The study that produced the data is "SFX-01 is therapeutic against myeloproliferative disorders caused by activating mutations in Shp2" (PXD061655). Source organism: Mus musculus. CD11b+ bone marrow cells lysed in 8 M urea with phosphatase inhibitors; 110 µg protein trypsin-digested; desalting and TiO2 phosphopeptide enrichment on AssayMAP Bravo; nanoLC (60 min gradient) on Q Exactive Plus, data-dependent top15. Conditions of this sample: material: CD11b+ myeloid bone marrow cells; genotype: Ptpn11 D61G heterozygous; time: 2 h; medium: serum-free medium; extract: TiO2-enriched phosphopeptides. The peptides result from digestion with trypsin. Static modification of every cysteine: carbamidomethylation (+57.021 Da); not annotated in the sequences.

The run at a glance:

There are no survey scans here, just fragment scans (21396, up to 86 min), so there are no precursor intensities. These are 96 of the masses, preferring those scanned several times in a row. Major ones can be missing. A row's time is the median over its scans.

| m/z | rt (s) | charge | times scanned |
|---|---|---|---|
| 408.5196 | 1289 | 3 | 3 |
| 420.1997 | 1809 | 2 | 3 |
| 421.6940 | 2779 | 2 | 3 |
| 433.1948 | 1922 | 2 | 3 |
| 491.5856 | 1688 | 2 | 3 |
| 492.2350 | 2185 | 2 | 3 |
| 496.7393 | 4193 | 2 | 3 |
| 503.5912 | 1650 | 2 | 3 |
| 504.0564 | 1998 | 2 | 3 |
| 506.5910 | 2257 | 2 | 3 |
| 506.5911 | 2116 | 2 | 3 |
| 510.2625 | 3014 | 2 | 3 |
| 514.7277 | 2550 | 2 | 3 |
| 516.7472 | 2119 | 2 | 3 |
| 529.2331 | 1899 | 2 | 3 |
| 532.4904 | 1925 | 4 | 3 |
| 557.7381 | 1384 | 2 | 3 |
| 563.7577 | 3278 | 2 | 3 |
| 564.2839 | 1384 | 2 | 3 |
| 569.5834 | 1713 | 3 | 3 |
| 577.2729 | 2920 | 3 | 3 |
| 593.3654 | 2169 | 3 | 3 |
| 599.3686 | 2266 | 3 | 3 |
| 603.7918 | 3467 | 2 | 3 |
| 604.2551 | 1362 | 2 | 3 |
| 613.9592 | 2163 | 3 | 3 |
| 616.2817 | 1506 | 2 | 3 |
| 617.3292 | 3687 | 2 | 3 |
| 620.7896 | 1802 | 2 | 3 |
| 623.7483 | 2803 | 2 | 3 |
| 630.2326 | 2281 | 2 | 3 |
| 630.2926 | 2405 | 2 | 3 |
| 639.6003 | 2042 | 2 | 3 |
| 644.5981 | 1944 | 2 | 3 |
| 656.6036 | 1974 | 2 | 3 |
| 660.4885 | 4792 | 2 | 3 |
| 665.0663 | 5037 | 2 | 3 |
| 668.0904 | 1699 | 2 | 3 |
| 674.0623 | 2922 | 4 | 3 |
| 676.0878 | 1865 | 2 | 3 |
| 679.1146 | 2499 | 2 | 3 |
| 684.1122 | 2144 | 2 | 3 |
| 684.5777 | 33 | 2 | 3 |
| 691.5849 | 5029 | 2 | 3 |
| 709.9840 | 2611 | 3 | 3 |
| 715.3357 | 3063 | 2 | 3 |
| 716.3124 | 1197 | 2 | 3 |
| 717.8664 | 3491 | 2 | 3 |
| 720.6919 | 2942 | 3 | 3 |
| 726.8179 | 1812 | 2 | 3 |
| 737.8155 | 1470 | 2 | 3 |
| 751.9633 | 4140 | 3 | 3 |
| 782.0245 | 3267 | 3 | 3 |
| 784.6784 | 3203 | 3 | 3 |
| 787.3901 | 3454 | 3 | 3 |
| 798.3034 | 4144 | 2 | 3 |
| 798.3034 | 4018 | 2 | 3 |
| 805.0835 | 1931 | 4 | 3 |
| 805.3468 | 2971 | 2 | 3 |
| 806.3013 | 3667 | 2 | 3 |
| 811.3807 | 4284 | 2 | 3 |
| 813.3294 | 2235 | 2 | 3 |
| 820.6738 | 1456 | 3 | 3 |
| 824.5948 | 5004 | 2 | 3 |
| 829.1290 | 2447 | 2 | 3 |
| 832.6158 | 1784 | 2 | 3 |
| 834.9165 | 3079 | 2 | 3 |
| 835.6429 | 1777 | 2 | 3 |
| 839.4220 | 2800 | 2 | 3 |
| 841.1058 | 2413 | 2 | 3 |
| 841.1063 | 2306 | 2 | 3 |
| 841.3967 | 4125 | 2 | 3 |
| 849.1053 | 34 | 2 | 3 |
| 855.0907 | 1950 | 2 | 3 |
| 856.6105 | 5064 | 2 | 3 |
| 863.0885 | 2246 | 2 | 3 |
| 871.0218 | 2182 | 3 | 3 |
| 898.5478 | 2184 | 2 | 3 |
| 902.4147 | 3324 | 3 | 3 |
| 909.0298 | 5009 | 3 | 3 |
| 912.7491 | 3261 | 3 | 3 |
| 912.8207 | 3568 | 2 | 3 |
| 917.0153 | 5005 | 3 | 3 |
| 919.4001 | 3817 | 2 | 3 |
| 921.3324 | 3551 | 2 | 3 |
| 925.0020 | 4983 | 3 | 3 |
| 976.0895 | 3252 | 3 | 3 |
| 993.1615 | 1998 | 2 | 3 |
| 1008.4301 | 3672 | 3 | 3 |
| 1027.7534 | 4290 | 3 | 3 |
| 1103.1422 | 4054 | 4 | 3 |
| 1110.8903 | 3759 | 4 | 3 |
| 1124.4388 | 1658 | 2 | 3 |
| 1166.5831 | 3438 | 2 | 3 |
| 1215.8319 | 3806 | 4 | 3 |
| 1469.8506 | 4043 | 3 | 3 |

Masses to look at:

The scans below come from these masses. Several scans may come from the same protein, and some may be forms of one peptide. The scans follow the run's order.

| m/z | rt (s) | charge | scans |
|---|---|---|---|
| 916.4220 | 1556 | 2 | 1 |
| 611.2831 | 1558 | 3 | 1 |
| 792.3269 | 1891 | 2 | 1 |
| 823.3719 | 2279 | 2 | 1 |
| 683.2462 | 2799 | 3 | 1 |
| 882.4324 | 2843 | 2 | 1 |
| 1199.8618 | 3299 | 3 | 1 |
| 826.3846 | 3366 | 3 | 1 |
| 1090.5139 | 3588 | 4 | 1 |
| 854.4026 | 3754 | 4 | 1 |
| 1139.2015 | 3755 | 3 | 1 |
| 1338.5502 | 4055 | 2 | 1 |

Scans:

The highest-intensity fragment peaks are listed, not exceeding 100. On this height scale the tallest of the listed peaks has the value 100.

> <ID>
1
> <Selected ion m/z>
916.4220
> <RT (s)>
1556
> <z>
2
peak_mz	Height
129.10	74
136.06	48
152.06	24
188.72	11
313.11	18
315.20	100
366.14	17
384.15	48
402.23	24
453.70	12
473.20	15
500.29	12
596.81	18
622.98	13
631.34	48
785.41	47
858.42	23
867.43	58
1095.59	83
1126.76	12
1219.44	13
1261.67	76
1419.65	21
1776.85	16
Proposed sequence: ENSAAPS(+79.97)PGRPQSASPAK (fairly confident)
Protein: Paralemmin-1 (Palm, Q9Z0P4)
Interpreted peaks: 315.20 -> y3, 402.23 -> y4, 785.41 -> y8, 1095.59 -> y11, 473.20 -> b5, 129.10 -> y1-H2O, 1261.67 -> y13-H3PO4, 631.34 -> y13-H3PO4²⁺, 313.11 -> b3-H2O, 384.15 -> b4-H2O, 1419.65 -> b15-H3PO4, 867.43 -> parent-H3PO4²⁺

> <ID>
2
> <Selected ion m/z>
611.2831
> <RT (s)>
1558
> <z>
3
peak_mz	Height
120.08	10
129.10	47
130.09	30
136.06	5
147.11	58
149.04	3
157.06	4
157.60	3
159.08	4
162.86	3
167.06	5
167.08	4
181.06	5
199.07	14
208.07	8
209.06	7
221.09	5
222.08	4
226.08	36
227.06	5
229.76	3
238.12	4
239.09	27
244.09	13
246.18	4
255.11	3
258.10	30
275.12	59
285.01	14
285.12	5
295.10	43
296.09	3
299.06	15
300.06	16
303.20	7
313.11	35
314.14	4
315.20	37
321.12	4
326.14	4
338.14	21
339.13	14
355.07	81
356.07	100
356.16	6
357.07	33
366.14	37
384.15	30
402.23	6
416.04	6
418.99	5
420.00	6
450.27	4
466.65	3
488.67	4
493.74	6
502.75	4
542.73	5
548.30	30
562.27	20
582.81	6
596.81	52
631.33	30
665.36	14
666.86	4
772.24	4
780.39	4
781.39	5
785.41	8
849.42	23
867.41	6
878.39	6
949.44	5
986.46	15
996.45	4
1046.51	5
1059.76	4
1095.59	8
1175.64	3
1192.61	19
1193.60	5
Same neutral mass as scan 1, in a different charge state and at about the same time. The peaks in common include scan 1's y3, y4, y8 and y11.
Proposed sequence: ENSAAPS(+79.97)PGRPQSASPAK (confident)
Protein: Paralemmin-1 (Palm, Q9Z0P4)
Interpreted peaks: 147.11 -> y1, 315.20 -> y3, 402.23 -> y4, 785.41 -> y8, 1095.59 -> y11, 548.30 -> y11²⁺, 244.09 -> b2, 129.10 -> y1-H2O, 130.09 -> y1-NH3, 582.81 -> y12-H3PO4²⁺, 631.33 -> y13-H3PO4²⁺, 666.86 -> y14-H3PO4²⁺, 226.08 -> b2-H2O, 227.06 -> b2-NH3, 313.11 -> b3-H2O, 384.15 -> b4-H2O, 949.44 -> b10-H3PO4, 1046.51 -> b11-H3PO4

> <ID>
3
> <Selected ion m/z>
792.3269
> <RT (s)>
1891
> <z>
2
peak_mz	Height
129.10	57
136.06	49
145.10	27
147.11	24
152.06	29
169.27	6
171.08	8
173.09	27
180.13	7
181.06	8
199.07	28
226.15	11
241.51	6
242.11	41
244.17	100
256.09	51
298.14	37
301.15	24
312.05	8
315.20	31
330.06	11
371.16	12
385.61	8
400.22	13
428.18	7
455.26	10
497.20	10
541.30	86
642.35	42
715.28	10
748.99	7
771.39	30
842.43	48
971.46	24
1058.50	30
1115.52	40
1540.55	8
Proposed sequence: TAS(+79.97)EGSEAETPEAPK (fairly confident)
Protein: La-related protein 7 (Larp7, Q05CL8)
Interpreted peaks: 147.11 -> y1, 244.17 -> y2, 315.20 -> y3, 541.30 -> y5, 642.35 -> y6, 771.39 -> y7, 842.43 -> y8, 971.46 -> y9, 1058.50 -> y10, 1115.52 -> y11, 173.09 -> b2, 129.10 -> y1-H2O, 226.15 -> y2-H2O, 242.11 -> b3-H3PO4, 371.16 -> b4-H3PO4, 428.18 -> b5-H3PO4, 715.28 -> b8-H3PO4, 145.10 -> a2, 298.14 -> int PEA

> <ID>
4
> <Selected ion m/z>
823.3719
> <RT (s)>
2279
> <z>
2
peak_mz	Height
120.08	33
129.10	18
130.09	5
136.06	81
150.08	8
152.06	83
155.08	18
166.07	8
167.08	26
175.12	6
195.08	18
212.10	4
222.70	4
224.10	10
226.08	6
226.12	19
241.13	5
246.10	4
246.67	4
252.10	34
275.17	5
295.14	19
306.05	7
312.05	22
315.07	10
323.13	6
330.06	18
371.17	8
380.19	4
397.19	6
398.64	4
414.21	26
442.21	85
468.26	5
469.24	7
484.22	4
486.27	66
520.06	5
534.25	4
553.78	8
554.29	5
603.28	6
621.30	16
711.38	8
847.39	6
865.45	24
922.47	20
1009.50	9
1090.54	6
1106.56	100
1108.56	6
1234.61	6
Proposed sequence: FS(+79.97)PGAPSGPGPQPNQK (confident)
Protein: Zyxin (Zyx, Q62523)
Interpreted peaks: 275.17 -> y2, 486.27 -> y4, 711.38 -> y6, 865.45 -> y8, 922.47 -> y9, 1009.50 -> y10, 1106.56 -> y11, 553.78 -> y11²⁺, 1234.61 -> y13, 315.07 -> b2, 129.10 -> y1-H2O, 130.09 -> y1-NH3, 469.24 -> y4-NH3, 371.17 -> b4-H3PO4, 442.21 -> b5-H3PO4, 155.08 -> int PG, 212.10 -> int PN, 226.12 -> int PQ, 380.19 -> int PGPQ, 120.08 -> immonium F

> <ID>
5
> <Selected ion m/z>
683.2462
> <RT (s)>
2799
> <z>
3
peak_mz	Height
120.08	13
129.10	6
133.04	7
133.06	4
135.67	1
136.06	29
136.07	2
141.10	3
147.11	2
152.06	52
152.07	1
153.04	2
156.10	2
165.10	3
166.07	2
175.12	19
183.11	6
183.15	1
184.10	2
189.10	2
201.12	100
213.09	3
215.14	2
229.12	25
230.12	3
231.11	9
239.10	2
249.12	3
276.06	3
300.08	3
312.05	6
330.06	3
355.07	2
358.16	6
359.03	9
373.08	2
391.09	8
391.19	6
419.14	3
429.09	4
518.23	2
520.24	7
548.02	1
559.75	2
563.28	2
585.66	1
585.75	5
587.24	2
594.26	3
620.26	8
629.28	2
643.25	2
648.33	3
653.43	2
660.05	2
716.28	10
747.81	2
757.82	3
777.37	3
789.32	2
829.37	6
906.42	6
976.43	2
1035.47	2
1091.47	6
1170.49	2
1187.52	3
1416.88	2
Proposed sequence: DLEFCS(+79.97)T(+79.97)EEEKETDR (confident)
Protein: La-related protein 7 (Larp7, Q05CL8)
Interpreted peaks: 175.12 -> y1, 391.19 -> y3, 520.24 -> y4, 648.33 -> y5, 777.37 -> y6, 906.42 -> y7, 518.23 -> y8²⁺, 229.12 -> b2, 358.16 -> b3, 559.75 -> y9-H3PO4²⁺, 643.25 -> y10-H3PO4²⁺, 201.12 -> a2, 120.08 -> immonium F, 133.04 -> immonium C(cam)

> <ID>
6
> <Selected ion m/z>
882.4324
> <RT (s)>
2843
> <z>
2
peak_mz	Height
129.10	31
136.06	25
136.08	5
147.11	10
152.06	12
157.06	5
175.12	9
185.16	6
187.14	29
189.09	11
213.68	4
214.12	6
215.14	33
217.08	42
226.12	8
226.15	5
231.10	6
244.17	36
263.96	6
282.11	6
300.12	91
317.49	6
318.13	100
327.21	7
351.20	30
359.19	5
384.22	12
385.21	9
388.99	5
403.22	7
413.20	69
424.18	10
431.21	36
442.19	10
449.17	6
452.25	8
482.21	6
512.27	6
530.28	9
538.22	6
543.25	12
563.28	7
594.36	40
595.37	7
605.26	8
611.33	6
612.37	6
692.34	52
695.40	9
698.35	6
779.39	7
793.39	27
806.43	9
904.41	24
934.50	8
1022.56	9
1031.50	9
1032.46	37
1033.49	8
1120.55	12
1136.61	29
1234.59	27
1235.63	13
Proposed sequence: SETLVNAQQTPLGT(+79.97)PK (confident)
Protein: Paralemmin-1 (Palm, Q9Z0P4)
Interpreted peaks: 147.11 -> y1, 244.17 -> y2, 692.34 -> y6, 793.39 -> y7, 1120.55 -> y10, 1234.59 -> y11, 217.08 -> b2, 318.13 -> b3, 431.21 -> b4, 530.28 -> b5, 129.10 -> y1-H2O, 226.15 -> y2-H2O, 327.21 -> y3-H3PO4, 384.22 -> y4-H3PO4, 594.36 -> y6-H3PO4, 695.40 -> y7-H3PO4, 904.41 -> y8-NH3, 1031.50 -> y9-H2O, 1022.56 -> y10-H3PO4, 1136.61 -> y11-H3PO4, 300.12 -> b3-H2O, 413.20 -> b4-H2O, 512.27 -> b5-H2O, 189.09 -> a2, 403.22 -> a4, 187.14 -> int TL-CO, 214.12 -> int VN, 215.14 -> int TL, 231.10 -> int ET

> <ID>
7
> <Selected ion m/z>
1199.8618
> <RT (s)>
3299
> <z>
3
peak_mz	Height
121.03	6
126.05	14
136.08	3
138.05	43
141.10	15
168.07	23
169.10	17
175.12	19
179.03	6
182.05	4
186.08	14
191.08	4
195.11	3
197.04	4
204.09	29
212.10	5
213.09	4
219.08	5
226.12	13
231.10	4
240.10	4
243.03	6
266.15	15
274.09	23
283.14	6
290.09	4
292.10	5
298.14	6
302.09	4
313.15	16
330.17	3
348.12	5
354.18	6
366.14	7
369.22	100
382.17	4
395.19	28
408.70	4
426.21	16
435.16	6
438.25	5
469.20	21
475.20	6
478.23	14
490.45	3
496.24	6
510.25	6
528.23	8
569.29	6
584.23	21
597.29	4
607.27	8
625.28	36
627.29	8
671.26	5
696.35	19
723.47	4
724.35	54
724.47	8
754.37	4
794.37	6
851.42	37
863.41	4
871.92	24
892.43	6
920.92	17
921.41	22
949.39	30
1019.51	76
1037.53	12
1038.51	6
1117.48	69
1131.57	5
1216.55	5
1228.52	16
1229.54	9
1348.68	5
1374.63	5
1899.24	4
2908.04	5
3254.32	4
Proposed sequence: SMESPQQDDPLPNTSQPPAETEVPAPGQMS(+79.97)PPR picked at isotope +2 (fairly confident)
Protein: Ras-related protein Rab-44 (Rab44, Q8CB87)
Interpreted peaks: 175.12 -> y1, 369.22 -> y3, 949.39 -> y8, 475.20 -> y8²⁺, 1117.48 -> y10, 1216.55 -> y11, 920.92 -> y17²⁺, 219.08 -> b2, 348.12 -> b3, 435.16 -> b4, 1228.52 -> b11, 438.25 -> y4-H3PO4, 569.29 -> y5-H3PO4, 754.37 -> y7-H3PO4, 851.42 -> y8-H3PO4, 426.21 -> y8-H3PO4²⁺, 1019.51 -> y10-H3PO4, 1348.68 -> y13-H3PO4, 871.92 -> y17-H3PO4²⁺, 191.08 -> a2, 141.10 -> int PA-CO, 169.10 -> int PA, 195.11 -> int PP, 212.10 -> int PN, 213.09 -> int DP, 226.12 -> int PQ, 231.10 -> int ET, 266.15 -> int PPA, 283.14 -> int PGQ, 298.14 -> int PAE, 313.15 -> int SPQ, 354.18 -> int PQQ, 395.19 -> int PPAE, 469.20 -> int PQQD, 496.24 -> int PPAET, 584.23 -> int PQQDD, 625.28 -> int PPAETE, 627.29 -> int PAETEV

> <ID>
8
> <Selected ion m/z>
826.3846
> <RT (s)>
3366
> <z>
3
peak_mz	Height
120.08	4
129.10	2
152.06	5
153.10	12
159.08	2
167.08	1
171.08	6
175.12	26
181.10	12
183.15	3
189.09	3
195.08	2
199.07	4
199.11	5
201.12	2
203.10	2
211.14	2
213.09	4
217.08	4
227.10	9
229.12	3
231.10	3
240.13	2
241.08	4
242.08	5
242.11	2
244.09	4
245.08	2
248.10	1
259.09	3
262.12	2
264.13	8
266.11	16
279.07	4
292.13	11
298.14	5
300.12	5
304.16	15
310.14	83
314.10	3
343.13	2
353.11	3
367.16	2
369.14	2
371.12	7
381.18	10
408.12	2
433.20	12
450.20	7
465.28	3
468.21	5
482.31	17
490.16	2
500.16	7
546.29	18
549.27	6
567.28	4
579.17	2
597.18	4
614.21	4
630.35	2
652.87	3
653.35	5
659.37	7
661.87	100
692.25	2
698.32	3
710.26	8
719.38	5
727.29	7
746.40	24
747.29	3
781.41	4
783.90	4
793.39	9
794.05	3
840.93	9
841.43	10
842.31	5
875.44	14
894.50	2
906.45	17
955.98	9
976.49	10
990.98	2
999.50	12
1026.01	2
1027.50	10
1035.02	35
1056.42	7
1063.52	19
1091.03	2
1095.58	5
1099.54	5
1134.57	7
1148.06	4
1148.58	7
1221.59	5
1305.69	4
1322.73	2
Proposed sequence: T(+79.97)PEASVMNEDPISNLCRPPLR picked at isotope +1 (confident)
Protein: Torsin-1A-interacting protein 1 (Tor1aip1, Q921T2)
Interpreted peaks: 175.12 -> y1, 482.31 -> y4, 1322.73 -> y11, 661.87 -> y11²⁺, 719.38 -> y12²⁺, 783.90 -> y13²⁺, 840.93 -> y14²⁺, 906.45 -> y15²⁺, 955.98 -> y16²⁺, 999.50 -> y17²⁺, 1035.02 -> y18²⁺, 1099.54 -> y19²⁺, 1148.06 -> y20²⁺, 279.07 -> b2, 408.12 -> b3, 465.28 -> y4-NH3, 781.41 -> y6-NH3, 894.50 -> y7-NH3, 1095.58 -> y9-NH3, 652.87 -> y11-H2O²⁺, 653.35 -> y11-NH3²⁺, 990.98 -> y17-NH3²⁺, 1026.01 -> y18-H2O²⁺, 1091.03 -> y19-NH3²⁺, 181.10 -> b2-H3PO4, 310.14 -> b3-H3PO4, 381.18 -> b4-H3PO4, 468.21 -> b5-H3PO4, 567.28 -> b6-H3PO4, 698.32 -> b7-H3PO4, 1056.42 -> b10-H3PO4, 793.39 -> parent-H3PO4³⁺, 159.08 -> int AS, 183.15 -> int PI-CO, 199.11 -> int PE-CO, 201.12 -> int IS, 211.14 -> int PI, 213.09 -> int DP, 217.08 -> int ED-CO, 227.10 -> int PE, 244.09 -> int NE, 245.08 -> int ED, 298.14 -> int PEA, 490.16 -> int MNED, 841.43 -> y14²⁺ M+1

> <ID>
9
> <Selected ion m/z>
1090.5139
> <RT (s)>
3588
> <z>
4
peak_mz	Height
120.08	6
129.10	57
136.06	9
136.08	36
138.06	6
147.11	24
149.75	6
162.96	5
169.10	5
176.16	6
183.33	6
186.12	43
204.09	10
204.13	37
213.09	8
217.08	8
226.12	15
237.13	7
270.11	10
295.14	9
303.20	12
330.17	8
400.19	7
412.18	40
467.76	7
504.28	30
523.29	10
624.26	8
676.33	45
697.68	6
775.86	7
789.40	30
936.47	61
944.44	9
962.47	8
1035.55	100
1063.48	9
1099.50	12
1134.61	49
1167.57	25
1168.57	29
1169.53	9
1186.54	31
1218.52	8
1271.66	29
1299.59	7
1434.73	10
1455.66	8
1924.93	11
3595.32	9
Proposed sequence: TDLQEAERSSS(+79.97)PGDLTAGKPQADPDYLYHVVFLGDSNVGK picked at isotope +2 (tentative); else TDLQEAERS(+79.97)SSPGDLTAGKPQADPDYLYHVVFLGDSNVGK picked at isotope +2 (doubtful); else TDLQEAERSS(+79.97)SPGDLTAGKPQADPDYLYHVVFLGDSNVGK picked at isotope +2 (doubtful)
Protein: Ras-related protein Rab-44 (Rab44, Q8CB87)
Interpreted peaks for the first candidate: 147.11 -> y1, 204.13 -> y2, 303.20 -> y3, 504.28 -> y5, 676.33 -> y7, 789.40 -> y8, 936.47 -> y9, 1035.55 -> y10, 1134.61 -> y11, 1271.66 -> y12, 1434.73 -> y13, 1167.57 -> y21²⁺, 217.08 -> b2, 330.17 -> b3, 129.10 -> y1-H2O, 186.12 -> y2-H2O, 1099.50 -> b10-H2O, 1186.54 -> b11-H3PO4, 213.09 -> int DP, 226.12 -> int PQ, 237.13 -> int HV, 270.11 -> int PGD, 400.19 -> int YHV, 412.18 -> int PQAD, 120.08 -> immonium F, 136.08 -> immonium Y

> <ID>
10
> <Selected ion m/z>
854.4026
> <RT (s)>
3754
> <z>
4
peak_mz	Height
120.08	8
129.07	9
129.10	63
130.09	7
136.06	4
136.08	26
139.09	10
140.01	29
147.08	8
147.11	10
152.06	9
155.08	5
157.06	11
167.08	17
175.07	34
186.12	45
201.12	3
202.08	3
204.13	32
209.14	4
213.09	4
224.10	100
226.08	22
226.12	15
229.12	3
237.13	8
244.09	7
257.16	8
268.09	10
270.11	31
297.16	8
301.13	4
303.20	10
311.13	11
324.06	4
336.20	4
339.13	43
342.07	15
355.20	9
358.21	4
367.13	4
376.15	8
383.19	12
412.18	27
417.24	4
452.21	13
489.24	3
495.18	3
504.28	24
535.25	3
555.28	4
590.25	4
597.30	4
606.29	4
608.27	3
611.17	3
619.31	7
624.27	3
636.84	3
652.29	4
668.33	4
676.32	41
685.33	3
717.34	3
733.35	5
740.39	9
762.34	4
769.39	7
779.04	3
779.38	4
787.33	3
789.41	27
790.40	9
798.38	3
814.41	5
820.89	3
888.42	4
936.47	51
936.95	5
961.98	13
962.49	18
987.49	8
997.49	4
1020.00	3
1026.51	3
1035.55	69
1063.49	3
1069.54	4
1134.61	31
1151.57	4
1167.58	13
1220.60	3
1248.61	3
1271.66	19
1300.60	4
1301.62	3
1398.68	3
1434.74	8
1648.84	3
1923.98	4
Proposed sequence: SSS(+79.97)PGDLTAGKPQADPDYLYHVVFLGDSNVGK (fairly confident)
Protein: Ras-related protein Rab-44 (Rab44, Q8CB87)
Interpreted peaks: 147.11 -> y1, 204.13 -> y2, 303.20 -> y3, 417.24 -> y4, 504.28 -> y5, 619.31 -> y6, 676.32 -> y7, 789.41 -> y8, 936.47 -> y9, 1035.55 -> y10, 1134.61 -> y11, 1271.66 -> y12, 1434.74 -> y13, 961.98 -> y17²⁺, 1167.58 -> y21²⁺, 175.07 -> b2, 342.07 -> b3, 611.17 -> b6, 129.10 -> y1-H2O, 130.09 -> y1-NH3, 186.12 -> y2-H2O, 157.06 -> b2-H2O, 244.09 -> b3-H3PO4, 324.06 -> b3-H2O, 147.08 -> a2, 129.07 -> int AG, 155.08 -> int PG, 201.12 -> int DL-CO, 202.08 -> int SN, 209.14 -> int HV-CO, 213.09 -> int DP, 226.12 -> int PQ, 229.12 -> int DL, 237.13 -> int HV, 257.16 -> int AGK, 270.11 -> int PGD, 297.16 -> int PQA, 301.13 -> int YH, 336.20 -> int HVV, 358.21 -> int TAGK, 376.15 -> int PDY, 383.19 -> int PGDL, 412.18 -> int PQAD, 489.24 -> int PDYL, 555.28 -> int PGDLTA, 652.29 -> int PDYLY, 120.08 -> immonium F, 136.08 -> immonium Y, 962.49 -> y17²⁺ M+1

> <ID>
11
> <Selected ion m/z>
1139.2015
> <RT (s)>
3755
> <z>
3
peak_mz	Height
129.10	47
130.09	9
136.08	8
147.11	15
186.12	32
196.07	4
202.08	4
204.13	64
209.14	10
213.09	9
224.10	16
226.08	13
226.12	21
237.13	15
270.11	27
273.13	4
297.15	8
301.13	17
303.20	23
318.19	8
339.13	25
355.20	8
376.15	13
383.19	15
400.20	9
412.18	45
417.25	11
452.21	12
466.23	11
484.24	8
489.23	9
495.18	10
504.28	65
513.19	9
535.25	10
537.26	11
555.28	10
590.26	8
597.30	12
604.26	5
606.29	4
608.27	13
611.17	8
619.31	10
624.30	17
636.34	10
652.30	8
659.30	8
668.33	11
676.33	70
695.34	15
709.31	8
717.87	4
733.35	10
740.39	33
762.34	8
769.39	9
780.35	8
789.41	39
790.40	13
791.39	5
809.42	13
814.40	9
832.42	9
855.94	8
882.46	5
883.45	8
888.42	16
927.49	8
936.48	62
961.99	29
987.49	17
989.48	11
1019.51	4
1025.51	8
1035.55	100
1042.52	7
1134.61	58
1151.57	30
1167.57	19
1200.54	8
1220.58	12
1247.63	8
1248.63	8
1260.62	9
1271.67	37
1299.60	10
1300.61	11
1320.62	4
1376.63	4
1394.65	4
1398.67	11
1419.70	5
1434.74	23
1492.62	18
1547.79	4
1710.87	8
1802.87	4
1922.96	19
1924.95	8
Proposed sequence: SSS(+79.97)PGDLTAGKPQADPDYLYHVVFLGDSNVGK picked at isotope +1 (leaning); else SS(+79.97)SPGDLTAGKPQADPDYLYHVVFLGDSNVGK picked at isotope +1 (doubtful); else S(+79.97)SSPGDLTAGKPQADPDYLYHVVFLGDSNVGK picked at isotope +1 (doubtful)
Protein: Ras-related protein Rab-44 (Rab44, Q8CB87)
Interpreted peaks for the first candidate: 147.11 -> y1, 204.13 -> y2, 303.20 -> y3, 417.25 -> y4, 504.28 -> y5, 619.31 -> y6, 676.33 -> y7, 789.41 -> y8, 936.48 -> y9, 1035.55 -> y10, 1134.61 -> y11, 1271.67 -> y12, 636.34 -> y12²⁺, 1434.74 -> y13, 717.87 -> y13²⁺, 1710.87 -> y15, 855.94 -> y15²⁺, 1922.96 -> y17, 961.99 -> y17²⁺, 1167.57 -> y21²⁺, 611.17 -> b6, 1492.62 -> b15, 129.10 -> y1-H2O, 130.09 -> y1-NH3, 186.12 -> y2-H2O, 659.30 -> y7-NH3, 513.19 -> b6-H3PO4, 1394.65 -> b15-H3PO4, 202.08 -> int SN, 209.14 -> int HV-CO, 213.09 -> int DP, 226.12 -> int PQ, 237.13 -> int HV, 270.11 -> int PGD, 273.13 -> int YH-CO, 297.15 -> int PQA, 301.13 -> int YH, 376.15 -> int PDY, 383.19 -> int PGDL, 400.20 -> int YHV, 412.18 -> int PQAD, 484.24 -> int PGDLT, 489.23 -> int PDYL, 555.28 -> int PGDLTA, 652.30 -> int PDYLY, 136.08 -> immonium Y

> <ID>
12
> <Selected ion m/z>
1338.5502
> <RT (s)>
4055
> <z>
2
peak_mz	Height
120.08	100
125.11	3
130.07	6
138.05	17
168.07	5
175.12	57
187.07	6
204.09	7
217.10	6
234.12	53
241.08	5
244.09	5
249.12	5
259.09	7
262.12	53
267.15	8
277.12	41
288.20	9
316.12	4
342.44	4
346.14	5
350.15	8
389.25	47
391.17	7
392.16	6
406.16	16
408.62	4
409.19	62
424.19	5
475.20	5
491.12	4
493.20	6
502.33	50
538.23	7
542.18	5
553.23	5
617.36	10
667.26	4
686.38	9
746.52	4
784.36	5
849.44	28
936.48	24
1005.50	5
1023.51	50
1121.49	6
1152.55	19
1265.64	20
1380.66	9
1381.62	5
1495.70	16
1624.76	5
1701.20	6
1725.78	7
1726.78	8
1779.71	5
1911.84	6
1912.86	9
Proposed sequence: NFFEEGETEDDLESSYS(+79.97)DITIR (confident)
Protein: Torsin-1A-interacting protein 1 (Tor1aip1, Q921T2)
Interpreted peaks: 175.12 -> y1, 288.20 -> y2, 389.25 -> y3, 502.33 -> y4, 617.36 -> y5, 784.36 -> y6, 1121.49 -> y9, 262.12 -> b2, 409.19 -> b3, 538.23 -> b4, 686.38 -> y6-H3PO4, 849.44 -> y7-H3PO4, 936.48 -> y8-H3PO4, 1023.51 -> y9-H3PO4, 1152.55 -> y10-H3PO4, 1265.64 -> y11-H3PO4, 1380.66 -> y12-H3PO4, 1495.70 -> y13-H3PO4, 1725.78 -> y15-H3PO4, 1911.84 -> y17-H3PO4, 391.17 -> b3-H2O, 392.16 -> b3-NH3, 234.12 -> a2, 187.07 -> int EG, 241.08 -> int EE-H2O, 249.12 -> int FE-CO, 259.09 -> int EE, 277.12 -> int FE, 316.12 -> int EEG, 406.16 -> int FEE, 424.19 -> int FFE, 553.23 -> int FFEE, 120.08 -> immonium F, 1726.78 -> y15-H3PO4 M+1, 1912.86 -> y17-H3PO4 M+1

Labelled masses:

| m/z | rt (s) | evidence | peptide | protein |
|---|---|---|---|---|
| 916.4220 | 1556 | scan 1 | ENSAAPS(+79.97)PGRPQSASPAK | Palm |
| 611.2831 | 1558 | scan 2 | ENSAAPS(+79.97)PGRPQSASPAK | Palm |
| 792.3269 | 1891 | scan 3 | TAS(+79.97)EGSEAETPEAPK | Larp7 |
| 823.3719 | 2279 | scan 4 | FS(+79.97)PGAPSGPGPQPNQK | Zyx |
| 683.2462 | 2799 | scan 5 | DLEFCS(+79.97)T(+79.97)EEEKETDR | Larp7 |
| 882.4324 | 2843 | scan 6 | SETLVNAQQTPLGT(+79.97)PK | Palm |
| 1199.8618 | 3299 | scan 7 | SMESPQQDDPLPNTSQPPAETEVPAPGQMS(+79.97)PPR picked at isotope +2 | Rab44 |
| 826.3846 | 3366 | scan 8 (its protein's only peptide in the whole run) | T(+79.97)PEASVMNEDPISNLCRPPLR picked at isotope +1 | Tor1aip1 (rests on one peptide) |
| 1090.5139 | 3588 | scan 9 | TDLQEAERSSS(+79.97)PGDLTAGKPQADPDYLYHVVFLGDSNVGK picked at isotope +2 (site uncertain) | Rab44 |
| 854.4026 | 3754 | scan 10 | SSS(+79.97)PGDLTAGKPQADPDYLYHVVFLGDSNVGK | Rab44 |
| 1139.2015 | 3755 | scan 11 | SSS(+79.97)PGDLTAGKPQADPDYLYHVVFLGDSNVGK picked at isotope +1 (site uncertain) | Rab44 |
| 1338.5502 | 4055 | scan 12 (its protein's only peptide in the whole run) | NFFEEGETEDDLESSYS(+79.97)DITIR | Tor1aip1 (rests on one peptide) |

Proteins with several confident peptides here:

- Scans 1, 2 and 6: 2 peptides of Paralemmin-1 (Palm, Q9Z0P4). These scans cover residues 110-127 and 132-147 of its 383 residues.
- Scans 3 and 5: 2 peptides of La-related protein 7 (Larp7, Q05CL8). These scans cover residues 251-265 and 329-343 of its 570 residues.
- Scans 7, 9, 10 and 11: 3 peptides of Ras-related protein Rab-44 (Rab44, Q8CB87). These scans cover residues 663-695 and 759-798 of its 973 residues.
- Scans 8 and 12: 2 peptides of Torsin-1A-interacting protein 1 (Tor1aip1, Q921T2). These scans cover residues 180-200 and 228-249 of its 595 residues.